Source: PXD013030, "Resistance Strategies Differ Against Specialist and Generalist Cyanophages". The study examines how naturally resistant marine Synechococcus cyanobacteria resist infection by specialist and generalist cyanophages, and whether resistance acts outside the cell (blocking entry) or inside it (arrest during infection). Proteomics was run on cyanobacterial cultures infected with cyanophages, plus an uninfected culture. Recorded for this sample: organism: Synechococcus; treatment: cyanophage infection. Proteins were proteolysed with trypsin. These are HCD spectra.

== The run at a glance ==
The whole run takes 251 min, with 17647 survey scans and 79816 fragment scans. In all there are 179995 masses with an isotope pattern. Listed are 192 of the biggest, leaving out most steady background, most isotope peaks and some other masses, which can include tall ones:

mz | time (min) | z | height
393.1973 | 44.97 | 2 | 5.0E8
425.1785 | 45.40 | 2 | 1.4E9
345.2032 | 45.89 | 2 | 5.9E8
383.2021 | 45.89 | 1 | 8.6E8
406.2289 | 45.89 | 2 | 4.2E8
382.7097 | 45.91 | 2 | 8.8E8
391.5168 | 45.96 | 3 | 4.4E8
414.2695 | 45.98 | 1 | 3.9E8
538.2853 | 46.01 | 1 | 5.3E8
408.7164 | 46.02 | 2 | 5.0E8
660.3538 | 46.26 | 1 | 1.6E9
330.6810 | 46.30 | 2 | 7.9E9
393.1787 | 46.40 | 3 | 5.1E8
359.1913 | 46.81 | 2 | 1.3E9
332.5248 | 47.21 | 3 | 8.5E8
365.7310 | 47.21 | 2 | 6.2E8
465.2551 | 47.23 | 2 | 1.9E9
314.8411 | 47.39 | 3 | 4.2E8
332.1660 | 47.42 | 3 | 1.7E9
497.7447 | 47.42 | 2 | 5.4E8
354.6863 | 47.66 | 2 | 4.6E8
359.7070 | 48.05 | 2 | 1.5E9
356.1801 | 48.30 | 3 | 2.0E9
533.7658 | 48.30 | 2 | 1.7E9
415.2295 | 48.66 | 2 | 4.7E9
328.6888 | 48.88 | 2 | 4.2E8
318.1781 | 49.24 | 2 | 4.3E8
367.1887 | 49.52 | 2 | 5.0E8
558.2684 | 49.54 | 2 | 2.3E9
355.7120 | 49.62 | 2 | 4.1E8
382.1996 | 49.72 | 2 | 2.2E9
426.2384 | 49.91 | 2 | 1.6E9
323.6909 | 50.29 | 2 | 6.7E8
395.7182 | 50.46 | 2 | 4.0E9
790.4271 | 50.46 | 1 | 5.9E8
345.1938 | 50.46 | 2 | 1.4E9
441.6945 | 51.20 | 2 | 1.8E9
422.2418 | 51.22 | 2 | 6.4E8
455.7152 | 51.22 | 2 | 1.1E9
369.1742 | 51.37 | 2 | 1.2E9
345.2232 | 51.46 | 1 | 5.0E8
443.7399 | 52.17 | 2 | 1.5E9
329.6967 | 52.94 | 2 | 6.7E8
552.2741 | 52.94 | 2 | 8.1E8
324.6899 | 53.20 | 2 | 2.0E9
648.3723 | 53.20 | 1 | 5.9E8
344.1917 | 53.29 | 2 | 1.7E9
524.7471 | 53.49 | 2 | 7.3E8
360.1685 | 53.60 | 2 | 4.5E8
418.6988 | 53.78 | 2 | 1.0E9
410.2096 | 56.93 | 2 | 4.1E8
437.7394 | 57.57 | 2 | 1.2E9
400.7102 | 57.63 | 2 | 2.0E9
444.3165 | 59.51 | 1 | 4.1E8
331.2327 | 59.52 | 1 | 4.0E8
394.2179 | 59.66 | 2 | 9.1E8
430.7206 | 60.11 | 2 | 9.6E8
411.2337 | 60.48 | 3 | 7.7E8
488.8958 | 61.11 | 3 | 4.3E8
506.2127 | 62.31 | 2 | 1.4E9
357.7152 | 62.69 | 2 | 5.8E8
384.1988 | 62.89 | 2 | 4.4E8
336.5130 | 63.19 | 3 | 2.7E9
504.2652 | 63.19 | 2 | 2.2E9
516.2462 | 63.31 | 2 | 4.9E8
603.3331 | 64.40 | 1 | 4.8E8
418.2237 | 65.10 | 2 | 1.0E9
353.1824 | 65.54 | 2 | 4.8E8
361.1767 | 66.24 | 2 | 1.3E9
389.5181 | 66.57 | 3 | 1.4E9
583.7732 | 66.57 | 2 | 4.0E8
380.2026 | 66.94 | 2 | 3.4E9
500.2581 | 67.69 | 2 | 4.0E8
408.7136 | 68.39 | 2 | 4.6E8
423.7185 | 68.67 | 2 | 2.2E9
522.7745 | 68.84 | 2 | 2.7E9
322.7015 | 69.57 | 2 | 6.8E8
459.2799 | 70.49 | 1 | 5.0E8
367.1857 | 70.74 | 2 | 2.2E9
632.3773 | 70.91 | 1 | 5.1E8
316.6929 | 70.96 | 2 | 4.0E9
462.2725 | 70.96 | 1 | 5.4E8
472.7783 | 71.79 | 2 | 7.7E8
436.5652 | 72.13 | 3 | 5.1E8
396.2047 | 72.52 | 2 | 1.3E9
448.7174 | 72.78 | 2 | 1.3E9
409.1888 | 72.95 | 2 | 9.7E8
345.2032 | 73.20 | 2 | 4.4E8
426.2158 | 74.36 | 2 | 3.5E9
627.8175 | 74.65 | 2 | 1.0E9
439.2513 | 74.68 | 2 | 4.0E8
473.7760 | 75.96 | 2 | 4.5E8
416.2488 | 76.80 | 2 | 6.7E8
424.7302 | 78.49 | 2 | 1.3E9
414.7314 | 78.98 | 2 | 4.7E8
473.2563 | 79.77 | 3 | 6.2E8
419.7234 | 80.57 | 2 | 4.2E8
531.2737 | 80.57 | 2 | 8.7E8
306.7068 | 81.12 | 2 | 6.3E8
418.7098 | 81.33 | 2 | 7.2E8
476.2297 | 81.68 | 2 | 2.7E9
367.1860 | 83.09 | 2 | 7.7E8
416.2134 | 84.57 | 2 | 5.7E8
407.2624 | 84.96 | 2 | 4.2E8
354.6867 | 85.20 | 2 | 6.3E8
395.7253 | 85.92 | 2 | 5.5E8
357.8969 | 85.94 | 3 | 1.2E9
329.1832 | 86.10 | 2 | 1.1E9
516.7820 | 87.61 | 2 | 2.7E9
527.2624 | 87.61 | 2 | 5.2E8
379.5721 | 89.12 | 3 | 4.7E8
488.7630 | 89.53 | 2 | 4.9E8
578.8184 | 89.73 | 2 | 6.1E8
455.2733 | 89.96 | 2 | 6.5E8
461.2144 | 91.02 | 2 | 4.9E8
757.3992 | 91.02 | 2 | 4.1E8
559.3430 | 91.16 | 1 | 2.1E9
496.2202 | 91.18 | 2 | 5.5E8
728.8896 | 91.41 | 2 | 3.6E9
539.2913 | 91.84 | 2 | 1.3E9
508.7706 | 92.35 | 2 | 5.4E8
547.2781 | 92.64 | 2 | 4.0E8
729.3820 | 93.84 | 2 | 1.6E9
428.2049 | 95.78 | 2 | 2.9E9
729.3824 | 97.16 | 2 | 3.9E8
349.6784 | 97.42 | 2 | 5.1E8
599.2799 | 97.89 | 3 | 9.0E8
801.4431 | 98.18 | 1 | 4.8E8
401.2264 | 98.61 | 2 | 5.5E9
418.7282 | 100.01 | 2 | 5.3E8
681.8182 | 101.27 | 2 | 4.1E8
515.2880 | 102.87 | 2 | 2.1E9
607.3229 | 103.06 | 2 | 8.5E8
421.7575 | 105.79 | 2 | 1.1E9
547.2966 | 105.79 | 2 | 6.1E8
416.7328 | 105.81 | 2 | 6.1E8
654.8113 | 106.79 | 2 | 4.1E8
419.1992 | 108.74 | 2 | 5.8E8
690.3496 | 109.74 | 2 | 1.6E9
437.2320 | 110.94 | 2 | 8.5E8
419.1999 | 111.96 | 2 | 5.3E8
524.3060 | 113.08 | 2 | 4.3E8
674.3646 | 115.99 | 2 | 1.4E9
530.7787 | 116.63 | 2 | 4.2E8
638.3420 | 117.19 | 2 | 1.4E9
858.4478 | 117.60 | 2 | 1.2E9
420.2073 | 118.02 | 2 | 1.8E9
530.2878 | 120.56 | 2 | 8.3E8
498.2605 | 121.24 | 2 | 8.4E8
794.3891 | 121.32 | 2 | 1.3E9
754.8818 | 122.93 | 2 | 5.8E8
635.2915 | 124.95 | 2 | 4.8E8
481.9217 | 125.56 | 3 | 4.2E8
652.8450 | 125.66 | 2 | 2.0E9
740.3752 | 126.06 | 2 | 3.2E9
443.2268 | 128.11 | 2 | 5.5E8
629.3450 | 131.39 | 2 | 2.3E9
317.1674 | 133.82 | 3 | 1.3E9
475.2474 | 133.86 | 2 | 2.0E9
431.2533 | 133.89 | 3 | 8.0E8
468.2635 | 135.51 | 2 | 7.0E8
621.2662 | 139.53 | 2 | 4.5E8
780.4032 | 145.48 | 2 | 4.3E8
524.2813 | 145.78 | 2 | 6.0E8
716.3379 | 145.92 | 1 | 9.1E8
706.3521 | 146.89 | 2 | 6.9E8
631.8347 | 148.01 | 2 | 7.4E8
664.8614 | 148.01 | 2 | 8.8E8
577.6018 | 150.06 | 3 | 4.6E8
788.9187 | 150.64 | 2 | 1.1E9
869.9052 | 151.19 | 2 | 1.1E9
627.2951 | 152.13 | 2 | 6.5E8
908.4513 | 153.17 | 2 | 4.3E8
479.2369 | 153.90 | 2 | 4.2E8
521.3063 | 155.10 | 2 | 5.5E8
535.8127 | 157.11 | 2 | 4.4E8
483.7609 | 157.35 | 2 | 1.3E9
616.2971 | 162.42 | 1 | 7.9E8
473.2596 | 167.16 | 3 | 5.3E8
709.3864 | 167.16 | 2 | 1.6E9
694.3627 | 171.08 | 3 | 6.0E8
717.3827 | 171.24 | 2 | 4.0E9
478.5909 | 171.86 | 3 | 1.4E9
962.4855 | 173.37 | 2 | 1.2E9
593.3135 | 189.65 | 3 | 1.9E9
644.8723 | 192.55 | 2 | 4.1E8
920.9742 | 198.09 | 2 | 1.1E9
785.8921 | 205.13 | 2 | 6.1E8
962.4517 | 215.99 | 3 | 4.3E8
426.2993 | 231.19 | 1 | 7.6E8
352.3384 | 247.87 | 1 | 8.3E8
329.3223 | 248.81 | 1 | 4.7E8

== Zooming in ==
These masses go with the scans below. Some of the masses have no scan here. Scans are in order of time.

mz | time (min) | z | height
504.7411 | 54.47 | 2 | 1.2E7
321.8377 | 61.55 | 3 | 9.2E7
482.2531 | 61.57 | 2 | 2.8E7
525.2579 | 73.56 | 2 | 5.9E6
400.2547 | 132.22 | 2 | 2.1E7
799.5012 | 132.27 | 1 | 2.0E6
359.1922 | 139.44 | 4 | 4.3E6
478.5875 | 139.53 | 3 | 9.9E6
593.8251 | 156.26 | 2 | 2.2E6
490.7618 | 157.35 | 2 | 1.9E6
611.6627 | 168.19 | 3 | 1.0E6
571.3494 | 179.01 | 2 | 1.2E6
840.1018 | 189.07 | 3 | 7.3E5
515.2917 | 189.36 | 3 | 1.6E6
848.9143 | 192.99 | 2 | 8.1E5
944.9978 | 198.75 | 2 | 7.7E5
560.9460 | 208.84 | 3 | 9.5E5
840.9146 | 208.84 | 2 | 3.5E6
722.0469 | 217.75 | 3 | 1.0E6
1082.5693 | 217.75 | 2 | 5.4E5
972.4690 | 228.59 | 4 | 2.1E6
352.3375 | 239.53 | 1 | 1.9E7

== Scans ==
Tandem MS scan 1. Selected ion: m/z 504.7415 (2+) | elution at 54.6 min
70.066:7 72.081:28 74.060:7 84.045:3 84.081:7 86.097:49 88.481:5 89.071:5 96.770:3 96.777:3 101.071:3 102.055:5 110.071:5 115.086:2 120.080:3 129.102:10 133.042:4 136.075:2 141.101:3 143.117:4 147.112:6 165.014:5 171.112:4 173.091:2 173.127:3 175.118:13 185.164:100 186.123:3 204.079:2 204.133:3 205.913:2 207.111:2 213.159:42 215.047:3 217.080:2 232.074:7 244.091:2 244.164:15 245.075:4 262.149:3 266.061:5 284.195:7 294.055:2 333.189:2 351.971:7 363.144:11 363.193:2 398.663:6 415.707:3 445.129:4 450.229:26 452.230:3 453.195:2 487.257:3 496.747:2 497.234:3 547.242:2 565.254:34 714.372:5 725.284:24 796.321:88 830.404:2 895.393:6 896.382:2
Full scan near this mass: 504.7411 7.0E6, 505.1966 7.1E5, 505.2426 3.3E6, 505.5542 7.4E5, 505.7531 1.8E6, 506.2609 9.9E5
Likeliest peptide: LVAC(cam)N(deam)STSR
Match confidence: secure
Matched peaks:
y1 +R: 175.118
y2 +S: 262.149
y3 +T: 363.193
y4 +S: 450.229
y5 +N(deam): 565.254
y6 +C(cam): 725.284
y6²⁺: 363.144
y7 +A: 796.321
y7²⁺: 398.663
y8 +V: 895.393
b2 +LV: 213.159
b3 +A: 284.195
y5-H2O: 547.242
a2: 185.164
internal-VA-CO: 143.117
internal-VA: 171.112
internal-AC(cam)-CO: 204.079
internal-AC(cam): 232.074
immonium V: 72.081
immonium T: 74.060
immonium L/I: 86.097
immonium C(cam): 133.042

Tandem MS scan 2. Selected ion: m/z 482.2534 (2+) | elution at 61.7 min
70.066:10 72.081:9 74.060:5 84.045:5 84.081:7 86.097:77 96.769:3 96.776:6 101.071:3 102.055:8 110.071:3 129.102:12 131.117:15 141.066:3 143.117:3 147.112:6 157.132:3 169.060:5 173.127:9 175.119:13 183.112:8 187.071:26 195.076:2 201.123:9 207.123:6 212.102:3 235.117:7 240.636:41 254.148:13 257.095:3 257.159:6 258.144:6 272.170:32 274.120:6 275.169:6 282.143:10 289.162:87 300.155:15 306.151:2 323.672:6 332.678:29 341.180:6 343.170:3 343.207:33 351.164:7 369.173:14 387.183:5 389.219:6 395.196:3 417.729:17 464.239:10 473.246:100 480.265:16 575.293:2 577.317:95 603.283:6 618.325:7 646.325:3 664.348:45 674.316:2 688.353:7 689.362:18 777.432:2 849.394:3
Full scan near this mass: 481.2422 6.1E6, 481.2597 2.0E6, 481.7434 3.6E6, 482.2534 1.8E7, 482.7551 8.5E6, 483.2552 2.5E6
Likeliest peptide: EGLSPHAPR
Match confidence: secure
Matched peaks:
y1 +R: 175.119
y2 +P: 272.170
y3 +A: 343.207
y4 +H: 480.265
y4²⁺: 240.636
y5 +P: 577.317
y5²⁺: 289.162
y6 +S: 664.348
y6²⁺: 332.678
y7 +L: 777.432
y7²⁺: 389.219
y8²⁺ +G: 417.729
b2 +EG: 187.071
b3 +L: 300.155
b4 +S: 387.183
b8²⁺: 395.196
y6-H2O²⁺: 323.672
b2-H2O: 169.060
b3-H2O: 282.143
b4-H2O: 369.173
b6-H2O: 603.283
b7-H2O: 674.316
a1: 102.055
precursor-H2O²⁺: 473.246
internal-LS-CO: 173.127
internal-LS-H2O: 183.112
internal-LS: 201.123
internal-PH-CO: 207.123
internal-PH: 235.117
internal-GLS: 258.144
immonium P: 70.066
immonium E-H2O: 84.045
immonium L/I: 86.097
immonium H: 110.071

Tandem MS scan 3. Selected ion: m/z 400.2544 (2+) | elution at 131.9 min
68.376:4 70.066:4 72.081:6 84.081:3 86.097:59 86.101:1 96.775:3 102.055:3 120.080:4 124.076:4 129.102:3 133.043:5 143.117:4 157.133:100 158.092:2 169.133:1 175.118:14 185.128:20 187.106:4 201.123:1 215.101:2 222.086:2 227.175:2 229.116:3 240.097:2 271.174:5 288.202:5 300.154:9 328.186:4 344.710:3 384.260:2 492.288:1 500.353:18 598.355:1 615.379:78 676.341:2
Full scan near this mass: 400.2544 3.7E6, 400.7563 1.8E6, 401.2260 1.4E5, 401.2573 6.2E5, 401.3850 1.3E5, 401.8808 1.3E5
Likeliest peptide: AIDVILR
Match confidence: probable
Matched peaks:
y1 +R: 175.118
y2 +L: 288.202
y4 +VI: 500.353
y5 +D: 615.379
b2 +AI: 185.128
b3 +D: 300.154
y1-NH3: 158.092
y2-NH3: 271.174
y3-NH3: 384.260
y5-NH3: 598.355
a2: 157.133
internal-DV-CO: 187.106
internal-ID-CO: 201.123
internal-DV: 215.101
internal-IL: 227.175
internal-ID: 229.116
internal-IDV: 328.186
immonium V: 72.081
immonium L/I: 86.097

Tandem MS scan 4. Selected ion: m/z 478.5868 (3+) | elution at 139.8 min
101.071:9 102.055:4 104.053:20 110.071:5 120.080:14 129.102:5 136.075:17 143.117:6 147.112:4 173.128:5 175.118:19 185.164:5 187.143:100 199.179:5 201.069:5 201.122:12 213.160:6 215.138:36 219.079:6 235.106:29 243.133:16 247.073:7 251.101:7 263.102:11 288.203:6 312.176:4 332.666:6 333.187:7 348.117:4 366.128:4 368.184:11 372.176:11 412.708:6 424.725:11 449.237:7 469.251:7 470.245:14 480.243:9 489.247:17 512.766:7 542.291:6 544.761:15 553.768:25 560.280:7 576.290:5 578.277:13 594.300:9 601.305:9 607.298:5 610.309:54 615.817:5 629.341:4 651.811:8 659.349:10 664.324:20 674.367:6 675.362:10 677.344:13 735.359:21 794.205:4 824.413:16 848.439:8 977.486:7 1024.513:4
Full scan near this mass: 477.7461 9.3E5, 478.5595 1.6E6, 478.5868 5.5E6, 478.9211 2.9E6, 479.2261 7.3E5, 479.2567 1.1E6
Likeliest peptide: TLLEELAGHHSAR
Match confidence: secure
Matched peaks:
y1 +R: 175.118
y3 +SA: 333.187
y4 +H: 470.245
y5 +H: 607.298
y6 +G: 664.324
y6²⁺: 332.666
y7 +A: 735.359
y7²⁺: 368.184
y8 +L: 848.439
y8²⁺: 424.725
y9 +E: 977.486
y9²⁺: 489.247
y10²⁺ +E: 553.768
y11²⁺ +L: 610.309
b2 +TL: 215.138
y9-H2O²⁺: 480.243
y10-H2O²⁺: 544.761
y11-H2O²⁺: 601.305
a2: 187.143
internal-LE: 243.133
internal-LEE: 372.176
immonium E: 102.055
immonium H: 110.071

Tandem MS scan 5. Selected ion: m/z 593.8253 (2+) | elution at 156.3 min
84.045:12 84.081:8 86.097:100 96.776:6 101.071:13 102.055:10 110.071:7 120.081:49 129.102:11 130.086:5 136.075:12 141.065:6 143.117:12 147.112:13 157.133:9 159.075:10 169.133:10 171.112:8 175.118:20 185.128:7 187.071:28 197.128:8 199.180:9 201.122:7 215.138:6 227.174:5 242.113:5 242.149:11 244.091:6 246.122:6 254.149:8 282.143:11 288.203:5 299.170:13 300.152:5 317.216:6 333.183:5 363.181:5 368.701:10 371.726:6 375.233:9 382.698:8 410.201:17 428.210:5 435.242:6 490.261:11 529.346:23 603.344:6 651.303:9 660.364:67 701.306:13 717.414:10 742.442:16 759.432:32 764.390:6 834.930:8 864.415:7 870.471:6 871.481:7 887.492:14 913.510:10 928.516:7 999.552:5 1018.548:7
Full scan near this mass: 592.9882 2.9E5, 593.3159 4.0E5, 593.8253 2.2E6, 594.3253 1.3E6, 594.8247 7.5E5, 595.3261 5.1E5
Likeliest peptide: EGLQVGLDLSR
Match confidence: secure
Matched peaks:
y1 +R: 175.118
y3 +LS: 375.233
y4 +D: 490.261
y5 +L: 603.344
y6 +G: 660.364
y7 +V: 759.432
y8 +Q: 887.492
b2 +EG: 187.071
b3 +L: 300.152
b4 +Q: 428.210
y8-NH3: 870.471
y8-H2O²⁺: 435.242
b3-H2O: 282.143
b4-H2O: 410.201
a1: 102.055
a2: 159.075
internal-GL-CO: 143.117
internal-GL: 171.112
internal-LS: 201.122
internal-LQ: 242.149
internal-GLQ: 299.170
immonium E-H2O: 84.045
immonium L/I: 86.097
immonium Q: 101.071

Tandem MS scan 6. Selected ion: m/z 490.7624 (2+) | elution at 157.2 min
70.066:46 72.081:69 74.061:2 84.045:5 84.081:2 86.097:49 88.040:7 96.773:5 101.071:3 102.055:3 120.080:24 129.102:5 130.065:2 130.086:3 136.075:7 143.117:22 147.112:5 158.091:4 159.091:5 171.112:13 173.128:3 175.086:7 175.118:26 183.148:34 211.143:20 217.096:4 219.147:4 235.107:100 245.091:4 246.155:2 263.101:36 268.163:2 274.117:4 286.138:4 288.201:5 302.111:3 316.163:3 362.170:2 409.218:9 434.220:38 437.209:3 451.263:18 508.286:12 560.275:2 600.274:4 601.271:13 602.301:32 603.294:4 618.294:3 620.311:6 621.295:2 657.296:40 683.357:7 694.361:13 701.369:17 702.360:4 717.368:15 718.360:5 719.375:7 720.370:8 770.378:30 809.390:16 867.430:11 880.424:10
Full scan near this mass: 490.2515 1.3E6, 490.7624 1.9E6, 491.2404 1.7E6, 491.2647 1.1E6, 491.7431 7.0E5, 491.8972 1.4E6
Likeliest peptide: LPLGYFDR
Match confidence: secure
Matched peaks:
y1 +R: 175.118
y3 +FD: 437.209
y4 +Y: 600.274
y5 +G: 657.296
y6 +L: 770.378
y7 +P: 867.430
y7²⁺: 434.220
b2 +LP: 211.143
y1-NH3: 158.091
a2: 183.148
internal-PLG: 268.163
immonium P: 70.066
immonium L/I: 86.097
immonium D: 88.040
immonium F: 120.080
immonium Y: 136.075

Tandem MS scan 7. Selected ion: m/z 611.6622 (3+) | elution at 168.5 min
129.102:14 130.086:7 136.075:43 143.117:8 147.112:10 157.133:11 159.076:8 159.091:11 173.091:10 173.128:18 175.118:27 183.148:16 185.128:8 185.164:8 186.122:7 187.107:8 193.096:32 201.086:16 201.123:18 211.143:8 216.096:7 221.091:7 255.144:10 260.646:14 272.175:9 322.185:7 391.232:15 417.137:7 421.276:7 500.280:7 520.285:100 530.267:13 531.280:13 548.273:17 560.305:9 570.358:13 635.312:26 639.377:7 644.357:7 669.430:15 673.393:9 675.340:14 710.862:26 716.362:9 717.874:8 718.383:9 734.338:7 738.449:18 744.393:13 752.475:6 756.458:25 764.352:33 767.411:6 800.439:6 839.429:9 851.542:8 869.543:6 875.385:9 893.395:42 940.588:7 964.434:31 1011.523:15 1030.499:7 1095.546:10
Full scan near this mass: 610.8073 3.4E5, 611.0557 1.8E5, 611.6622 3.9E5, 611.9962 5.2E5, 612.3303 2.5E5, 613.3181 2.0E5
Likeliest peptide: LSK(cam)ALVSLAEEDPTFR
Match confidence: uncertain
Could also be: (cam)-LSKALVSLAEEDPTFR, outside chance
The peaks do not settle the modification site.
Matched peaks under the best match:
y1 +R: 175.118
y2 +F: 322.185
y4 +PT: 520.285
y4²⁺: 260.646
y5 +D: 635.312
y6 +E: 764.352
y7 +E: 893.395
y8 +A: 964.434
b2 +LS: 201.123
b5 +K(cam)AL: 570.358
b6 +V: 669.430
b7 +S: 756.458
b8 +L: 869.543
y7-H2O: 875.385
b7-H2O: 738.449
a2: 173.128
internal-AL-CO: 157.133
internal-AE-CO: 173.091
internal-AL: 185.128
internal-VS: 187.107
internal-AE: 201.086

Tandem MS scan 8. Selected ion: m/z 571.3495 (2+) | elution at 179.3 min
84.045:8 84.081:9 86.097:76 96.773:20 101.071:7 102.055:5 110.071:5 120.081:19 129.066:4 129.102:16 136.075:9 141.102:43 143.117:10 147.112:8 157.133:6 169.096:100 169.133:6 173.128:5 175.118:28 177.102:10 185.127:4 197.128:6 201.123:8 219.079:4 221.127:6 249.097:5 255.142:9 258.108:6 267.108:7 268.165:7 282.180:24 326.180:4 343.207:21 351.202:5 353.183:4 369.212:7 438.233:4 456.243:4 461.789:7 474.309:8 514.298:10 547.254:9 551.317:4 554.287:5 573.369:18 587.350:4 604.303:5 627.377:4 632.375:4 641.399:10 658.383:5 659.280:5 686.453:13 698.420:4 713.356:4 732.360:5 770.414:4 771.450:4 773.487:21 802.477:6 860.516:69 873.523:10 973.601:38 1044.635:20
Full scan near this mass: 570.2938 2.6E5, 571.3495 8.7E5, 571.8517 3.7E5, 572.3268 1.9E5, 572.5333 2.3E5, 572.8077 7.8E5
Likeliest peptide: PAISSIVSIVR
Match confidence: secure
Matched peaks:
y1 +R: 175.118
y5: 573.369
y6 +I: 686.453
y7 +S: 773.487
y8 +S: 860.516
y9 +I: 973.601
y10 +A: 1044.635
b2 +PA: 169.096
b3 +I: 282.180
b4 +S: 369.212
b5 +S: 456.243
b4-H2O: 351.202
b5-H2O: 438.233
b6-H2O: 551.317
a2: 141.102
internal-AI-CO: 157.133
internal-IS-CO: 173.128
internal-AI: 185.127
internal-IS: 201.123
immonium L/I: 86.097

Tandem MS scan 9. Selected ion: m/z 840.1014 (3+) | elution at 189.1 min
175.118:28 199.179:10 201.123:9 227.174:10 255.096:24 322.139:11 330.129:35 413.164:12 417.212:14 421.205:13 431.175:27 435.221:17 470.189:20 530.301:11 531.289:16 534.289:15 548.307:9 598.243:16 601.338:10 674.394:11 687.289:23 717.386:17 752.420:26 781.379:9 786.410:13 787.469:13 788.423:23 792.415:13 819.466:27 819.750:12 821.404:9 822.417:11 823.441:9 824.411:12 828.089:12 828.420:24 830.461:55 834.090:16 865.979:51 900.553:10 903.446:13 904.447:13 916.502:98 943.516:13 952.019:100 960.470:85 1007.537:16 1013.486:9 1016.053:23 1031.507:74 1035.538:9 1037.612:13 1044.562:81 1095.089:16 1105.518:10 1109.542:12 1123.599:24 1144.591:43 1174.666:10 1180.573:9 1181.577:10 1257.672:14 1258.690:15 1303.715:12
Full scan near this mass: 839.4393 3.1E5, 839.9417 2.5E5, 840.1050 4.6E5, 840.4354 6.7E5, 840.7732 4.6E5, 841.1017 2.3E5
Likeliest peptide: (ac)-TEGTGQATAGVTVEHHLLAEVVTR
Match confidence: secure
Matched peaks:
y1 +R: 175.118
y6: 674.394
y7 +L: 787.469
y8 +L: 900.553
y9 +H: 1037.612
y10 +H: 1174.666
y11 +E: 1303.715
y13²⁺ +TV: 752.420
y15²⁺ +GV: 830.461
y16²⁺ +A: 865.979
y17²⁺ +T: 916.502
y18²⁺ +A: 952.019
y19²⁺ +Q: 1016.053
y20²⁺ +G: 1044.562
y21²⁺ +T: 1095.089
y22²⁺ +G: 1123.599
y23³⁺ +E: 792.415
b3 +(ac)-TEG: 330.129
b4 +T: 431.175
b7 +GQA: 687.289
y18-NH3²⁺: 943.516
y19-NH3²⁺: 1007.537
y20-H2O²⁺: 1035.538
b2-H2O: 255.096
b4-H2O: 413.164
b5-H2O: 470.189
b6-H2O: 598.243
precursor-H2O³⁺: 834.090
internal-LL-CO: 199.179
internal-VT: 201.123
internal-LL: 227.174

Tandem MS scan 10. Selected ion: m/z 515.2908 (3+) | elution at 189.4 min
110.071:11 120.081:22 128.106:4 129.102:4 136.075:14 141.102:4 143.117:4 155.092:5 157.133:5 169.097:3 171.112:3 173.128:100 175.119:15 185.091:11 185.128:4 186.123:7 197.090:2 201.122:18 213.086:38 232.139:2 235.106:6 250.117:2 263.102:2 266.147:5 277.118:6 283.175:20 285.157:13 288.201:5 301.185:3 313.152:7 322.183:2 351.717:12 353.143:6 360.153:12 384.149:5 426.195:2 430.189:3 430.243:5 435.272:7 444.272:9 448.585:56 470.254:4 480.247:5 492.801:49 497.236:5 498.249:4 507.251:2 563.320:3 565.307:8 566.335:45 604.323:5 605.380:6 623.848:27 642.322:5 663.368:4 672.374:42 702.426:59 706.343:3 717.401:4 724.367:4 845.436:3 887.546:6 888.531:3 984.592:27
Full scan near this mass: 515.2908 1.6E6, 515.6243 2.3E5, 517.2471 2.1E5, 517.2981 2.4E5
Likeliest peptide: SIPDFPK(cam)PGILFR
Match confidence: probable
Matched peaks:
y1 +R: 175.119
y2 +F: 322.183
y3 +L: 435.272
y5 +GI: 605.380
y6 +P: 702.426
y6²⁺: 351.717
y7 +K(cam): 887.546
y7²⁺: 444.272
y8 +P: 984.592
y8²⁺: 492.801
y9²⁺ +F: 566.335
y10²⁺ +D: 623.848
y11²⁺ +P: 672.374
y11³⁺: 448.585
b2 +SI: 201.122
b8²⁺: 470.254
y11-H2O²⁺: 663.368
a2: 173.128
internal-GI-CO: 143.117
internal-GI: 171.112
internal-PD-CO: 185.091
internal-PD: 213.086
internal-DF-CO: 235.106
internal-DF: 263.102
internal-PK(cam): 283.175
internal-PDF: 360.153
internal-FPK(cam): 430.243
internal-PDFPK(cam): 642.322
immonium F: 120.081

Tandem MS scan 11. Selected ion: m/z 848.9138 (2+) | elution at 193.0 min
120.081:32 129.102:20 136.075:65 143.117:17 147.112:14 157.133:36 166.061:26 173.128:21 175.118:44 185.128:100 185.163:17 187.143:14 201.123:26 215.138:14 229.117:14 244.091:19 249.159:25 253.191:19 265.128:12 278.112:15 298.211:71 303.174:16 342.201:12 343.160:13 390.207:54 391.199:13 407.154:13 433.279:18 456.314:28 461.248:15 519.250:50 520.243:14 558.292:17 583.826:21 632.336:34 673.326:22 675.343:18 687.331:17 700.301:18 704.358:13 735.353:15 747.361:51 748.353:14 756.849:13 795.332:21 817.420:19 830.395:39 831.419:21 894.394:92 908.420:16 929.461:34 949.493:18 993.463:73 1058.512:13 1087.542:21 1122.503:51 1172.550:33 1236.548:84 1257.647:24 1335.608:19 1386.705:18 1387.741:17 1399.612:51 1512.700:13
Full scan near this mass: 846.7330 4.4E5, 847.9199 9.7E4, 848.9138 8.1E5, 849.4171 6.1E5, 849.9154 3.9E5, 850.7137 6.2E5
Likeliest peptide: LALYNEVM(ox)DLESQR
Match confidence: secure
Matched peaks:
y1 +R: 175.118
y2 +Q: 303.174
y3 +S: 390.207
y4 +E: 519.250
y5 +L: 632.336
y6 +D: 747.361
y7 +M(ox): 894.394
y8 +V: 993.463
y9 +E: 1122.503
y10 +N: 1236.548
y11 +Y: 1399.612
y11²⁺: 700.301
y12 +L: 1512.700
y12²⁺: 756.849
b2 +LA: 185.128
b3 +L: 298.211
b6 +YNE: 704.358
y7-CH4SO: 830.395
y8-CH4SO: 929.461
y9-CH4SO: 1058.512
y10-CH4SO: 1172.550
y11-CH4SO: 1335.608
b5-NH3: 558.292
b6-NH3: 687.331
a2: 157.133
internal-EV-CO: 201.123
internal-EV: 229.117
internal-NE: 244.091
internal-YN: 278.112
internal-NEV: 343.160
internal-LYN: 391.199
internal-YNE: 407.154
immonium Y: 136.075

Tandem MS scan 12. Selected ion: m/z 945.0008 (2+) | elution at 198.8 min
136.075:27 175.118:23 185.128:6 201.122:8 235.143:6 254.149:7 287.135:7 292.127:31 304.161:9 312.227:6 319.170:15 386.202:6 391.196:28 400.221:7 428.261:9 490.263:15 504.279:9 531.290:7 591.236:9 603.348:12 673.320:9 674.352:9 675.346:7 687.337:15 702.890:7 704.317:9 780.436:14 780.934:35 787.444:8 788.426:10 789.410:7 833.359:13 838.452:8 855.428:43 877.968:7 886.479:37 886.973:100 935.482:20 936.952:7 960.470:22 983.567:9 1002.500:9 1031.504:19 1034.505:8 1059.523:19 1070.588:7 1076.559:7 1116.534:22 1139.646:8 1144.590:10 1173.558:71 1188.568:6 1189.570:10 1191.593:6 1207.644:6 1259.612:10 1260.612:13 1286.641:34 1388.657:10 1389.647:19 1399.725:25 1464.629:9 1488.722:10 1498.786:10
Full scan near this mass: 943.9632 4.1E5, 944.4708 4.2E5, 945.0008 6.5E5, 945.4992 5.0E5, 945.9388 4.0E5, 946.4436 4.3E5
Likeliest peptide: YQVVLLGGGFPAPVGDGSR
Match confidence: secure
Matched peaks:
y1 +R: 175.118
y3 +GS: 319.170
y7: 687.337
y9 +PA: 855.428
y10 +F: 1002.500
y11 +G: 1059.523
y12 +G: 1116.534
y13 +G: 1173.558
y14 +L: 1286.641
y15 +L: 1399.725
y16 +V: 1498.786
b2 +YQ: 292.127
b3 +V: 391.196
b4 +V: 490.263
b5 +L: 603.348
internal-PVG: 254.149
internal-VVL: 312.227
immonium Y: 136.075

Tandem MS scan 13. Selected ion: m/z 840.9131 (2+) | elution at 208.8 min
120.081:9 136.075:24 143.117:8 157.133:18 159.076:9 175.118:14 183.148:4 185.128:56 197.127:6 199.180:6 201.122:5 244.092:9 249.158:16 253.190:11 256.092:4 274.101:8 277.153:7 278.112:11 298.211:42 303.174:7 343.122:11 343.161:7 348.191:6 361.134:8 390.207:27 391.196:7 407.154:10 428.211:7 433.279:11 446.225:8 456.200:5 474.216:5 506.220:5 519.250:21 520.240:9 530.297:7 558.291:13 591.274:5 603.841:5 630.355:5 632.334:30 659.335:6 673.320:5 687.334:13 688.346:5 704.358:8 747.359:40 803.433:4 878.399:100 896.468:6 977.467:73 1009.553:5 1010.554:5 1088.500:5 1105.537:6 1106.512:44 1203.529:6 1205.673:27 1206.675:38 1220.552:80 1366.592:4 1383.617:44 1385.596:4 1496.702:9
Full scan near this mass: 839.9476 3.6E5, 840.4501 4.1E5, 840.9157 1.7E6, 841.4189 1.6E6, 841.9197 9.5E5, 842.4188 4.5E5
Compared with scan 11, the neutral mass is about 16.00 Da lighter. Shared peaks include scan 11's b3, b6, y1, y2, y3, y4, y5 and y6. Shifted by that mass: that scan's y7 to 878.399, y8 to 977.467, y9 to 1106.512, y10 to 1220.552, y11 to 1383.617.
Likeliest peptide: LALYNEVMDLESQR
Match confidence: secure
Matched peaks:
y1 +R: 175.118
y2 +Q: 303.174
y3 +S: 390.207
y4 +E: 519.250
y5 +L: 632.334
y6 +D: 747.359
y7 +M: 878.399
y8 +V: 977.467
y9 +E: 1106.512
y10 +N: 1220.552
y11 +Y: 1383.617
y12 +L: 1496.702
b2 +LA: 185.128
b3 +L: 298.211
b6 +YNE: 704.358
b7 +V: 803.433
y9-H2O: 1088.500
y10-NH3: 1203.529
y11-NH3: 1366.592
b5-NH3: 558.291
b6-NH3: 687.334
a2: 157.133
internal-NE: 244.092
internal-LY-CO: 249.158
internal-LY: 277.153
internal-YN: 278.112
internal-NEV: 343.161
internal-ALY: 348.191
internal-LYN: 391.196
internal-YNE: 407.154
internal-YNEV: 506.220
internal-LYNE: 520.240
immonium Y: 136.075

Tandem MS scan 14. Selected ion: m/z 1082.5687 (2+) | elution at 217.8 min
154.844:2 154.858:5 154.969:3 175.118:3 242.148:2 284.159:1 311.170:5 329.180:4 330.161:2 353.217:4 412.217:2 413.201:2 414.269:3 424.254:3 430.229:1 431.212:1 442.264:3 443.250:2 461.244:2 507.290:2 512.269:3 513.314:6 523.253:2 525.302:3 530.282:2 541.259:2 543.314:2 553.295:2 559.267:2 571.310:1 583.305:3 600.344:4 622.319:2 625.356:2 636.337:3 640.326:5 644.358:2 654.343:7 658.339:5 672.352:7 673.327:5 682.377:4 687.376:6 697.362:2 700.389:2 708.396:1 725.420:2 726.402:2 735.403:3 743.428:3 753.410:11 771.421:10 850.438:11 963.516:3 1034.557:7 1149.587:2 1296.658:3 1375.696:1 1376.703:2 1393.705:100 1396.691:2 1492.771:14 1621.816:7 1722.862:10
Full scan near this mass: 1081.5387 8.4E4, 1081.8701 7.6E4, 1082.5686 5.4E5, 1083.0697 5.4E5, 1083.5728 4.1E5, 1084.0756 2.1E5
Likeliest peptide: LGASLTEVPFDAIYSSPLQR
Match confidence: secure
Matched peaks:
y1 +R: 175.118
y4 +PLQ: 513.314
y5 +S: 600.344
y6 +S: 687.376
y7 +Y: 850.438
y8 +I: 963.516
y9 +A: 1034.557
y10 +D: 1149.587
y11 +F: 1296.658
y12 +P: 1393.705
y12²⁺: 697.362
y13 +V: 1492.771
y14 +E: 1621.816
y15 +T: 1722.862
b3 +LGA: 242.148
b4 +S: 329.180
b5 +L: 442.264
b6 +T: 543.314
b7 +E: 672.352
b8 +V: 771.421
y12-H2O: 1375.696
b4-H2O: 311.170
b5-H2O: 424.254
b6-H2O: 525.302
b7-H2O: 654.343
b8-H2O: 753.410
a5: 414.269
a7: 644.358
a8: 743.428
internal-SLTE: 431.212
internal-LTEV: 443.250
y12-H2O 13C: 1376.703

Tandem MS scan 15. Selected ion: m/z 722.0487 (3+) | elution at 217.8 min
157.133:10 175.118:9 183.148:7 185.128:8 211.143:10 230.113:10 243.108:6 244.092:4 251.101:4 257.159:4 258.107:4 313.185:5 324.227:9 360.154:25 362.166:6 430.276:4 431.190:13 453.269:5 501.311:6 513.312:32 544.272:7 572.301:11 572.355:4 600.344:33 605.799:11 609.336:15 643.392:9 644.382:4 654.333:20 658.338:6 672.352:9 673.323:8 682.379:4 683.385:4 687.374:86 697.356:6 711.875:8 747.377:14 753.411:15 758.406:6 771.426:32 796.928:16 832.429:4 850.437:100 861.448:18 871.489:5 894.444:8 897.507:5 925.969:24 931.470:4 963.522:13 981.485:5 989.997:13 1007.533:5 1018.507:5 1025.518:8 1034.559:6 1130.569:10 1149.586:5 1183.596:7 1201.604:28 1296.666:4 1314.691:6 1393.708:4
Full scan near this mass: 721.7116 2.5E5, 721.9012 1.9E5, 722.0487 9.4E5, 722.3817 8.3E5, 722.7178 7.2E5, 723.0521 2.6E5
The same neutral mass as scan 14, in a different charge state and at about the same time. The peaks in common include that scan's y5, y6, y7, y8, y9, y10, y12 and y12²⁺.
Likeliest peptide: LGASLTEVPFDAIYSSPLQR
Match confidence: secure
Matched peaks:
y1 +R: 175.118
y4 +PLQ: 513.312
y4²⁺: 257.159
y5 +S: 600.344
y6 +S: 687.374
y7 +Y: 850.437
y8 +I: 963.522
y9 +A: 1034.559
y10 +D: 1149.586
y12 +PF: 1393.708
y12²⁺: 697.356
b7: 672.352
b8 +V: 771.426
b11 +PFD: 1130.569
b12 +A: 1201.604
b13 +I: 1314.691
y7-H2O: 832.429
b8-H2O: 753.411
b12-H2O: 1183.596
internal-AI-CO: 157.133
internal-PL-CO: 183.148
internal-AI: 185.128
internal-PL: 211.143
internal-YS: 251.101
internal-PFD: 360.154
internal-PFDA: 431.190
internal-PFDAI: 544.272

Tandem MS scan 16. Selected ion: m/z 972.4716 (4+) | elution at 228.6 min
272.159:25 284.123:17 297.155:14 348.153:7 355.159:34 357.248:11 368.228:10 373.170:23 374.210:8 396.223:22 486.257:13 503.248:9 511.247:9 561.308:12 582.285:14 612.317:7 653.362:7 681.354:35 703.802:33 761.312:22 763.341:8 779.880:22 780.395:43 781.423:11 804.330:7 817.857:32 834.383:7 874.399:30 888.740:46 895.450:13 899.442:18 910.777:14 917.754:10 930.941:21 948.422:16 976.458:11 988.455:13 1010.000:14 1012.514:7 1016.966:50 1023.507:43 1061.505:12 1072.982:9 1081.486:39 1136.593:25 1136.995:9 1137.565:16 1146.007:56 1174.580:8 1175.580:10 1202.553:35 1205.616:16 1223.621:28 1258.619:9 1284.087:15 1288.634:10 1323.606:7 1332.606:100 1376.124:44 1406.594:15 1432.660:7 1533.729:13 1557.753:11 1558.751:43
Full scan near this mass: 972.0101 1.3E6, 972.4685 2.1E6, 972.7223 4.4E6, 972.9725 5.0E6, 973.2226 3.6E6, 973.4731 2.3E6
Likeliest peptide: AGPAVDAVVDQISPYLEEGDLLIDGGNSDYHDTERR
Match confidence: probable
Matched peaks:
y4: 561.308
y7 +YHD: 976.458
y12: 1406.594
y12²⁺: 703.802
y13²⁺ +D: 761.312
y14²⁺ +I: 817.857
y15²⁺ +L: 874.399
y16²⁺ +L: 930.941
y17²⁺ +D: 988.455
y18²⁺ +G: 1016.966
y19²⁺ +E: 1081.486
y20²⁺ +E: 1146.007
y21²⁺ +L: 1202.553
y22²⁺ +Y: 1284.087
y23²⁺ +P: 1332.606
y23³⁺: 888.740
y24²⁺ +S: 1376.124
y24³⁺: 917.754
y25²⁺ +I: 1432.660
b4: 297.155
b5 +V: 396.223
b6 +D: 511.247
b7 +A: 582.285
b8 +V: 681.354
b10 +VD: 895.450
b11 +Q: 1023.507
b12 +I: 1136.593
b13 +S: 1223.621
y19-NH3²⁺: 1072.982
y20-H2O²⁺: 1136.995
y23-H2O²⁺: 1323.606
b13-H2O: 1205.616
a5: 368.228
a8: 653.362
internal-SPY: 348.153
internal-PYLE: 503.248

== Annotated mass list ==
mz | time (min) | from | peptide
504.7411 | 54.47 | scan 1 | LVAC(cam)N(deam)STSR
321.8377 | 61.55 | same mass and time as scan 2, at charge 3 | EGLSPHAPR
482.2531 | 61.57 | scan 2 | EGLSPHAPR
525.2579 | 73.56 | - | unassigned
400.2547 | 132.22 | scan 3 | AIDVILR
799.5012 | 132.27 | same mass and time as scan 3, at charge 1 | AIDVILR
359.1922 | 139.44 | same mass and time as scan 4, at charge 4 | TLLEELAGHHSAR
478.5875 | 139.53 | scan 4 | TLLEELAGHHSAR
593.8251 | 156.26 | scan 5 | EGLQVGLDLSR
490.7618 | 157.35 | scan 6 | LPLGYFDR
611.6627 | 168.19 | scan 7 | LSK(cam)ALVSLAEEDPTFR (uncertain)
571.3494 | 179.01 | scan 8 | PAISSIVSIVR
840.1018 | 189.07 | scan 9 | (ac)-TEGTGQATAGVTVEHHLLAEVVTR
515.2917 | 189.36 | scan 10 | SIPDFPK(cam)PGILFR
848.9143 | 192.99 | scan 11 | LALYNEVM(ox)DLESQR
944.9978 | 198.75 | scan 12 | YQVVLLGGGFPAPVGDGSR
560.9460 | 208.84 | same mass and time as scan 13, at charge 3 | LALYNEVMDLESQR
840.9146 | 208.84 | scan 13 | LALYNEVMDLESQR
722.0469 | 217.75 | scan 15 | LGASLTEVPFDAIYSSPLQR
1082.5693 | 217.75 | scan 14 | LGASLTEVPFDAIYSSPLQR
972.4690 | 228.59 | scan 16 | AGPAVDAVVDQISPYLEEGDLLIDGGNSDYHDTERR
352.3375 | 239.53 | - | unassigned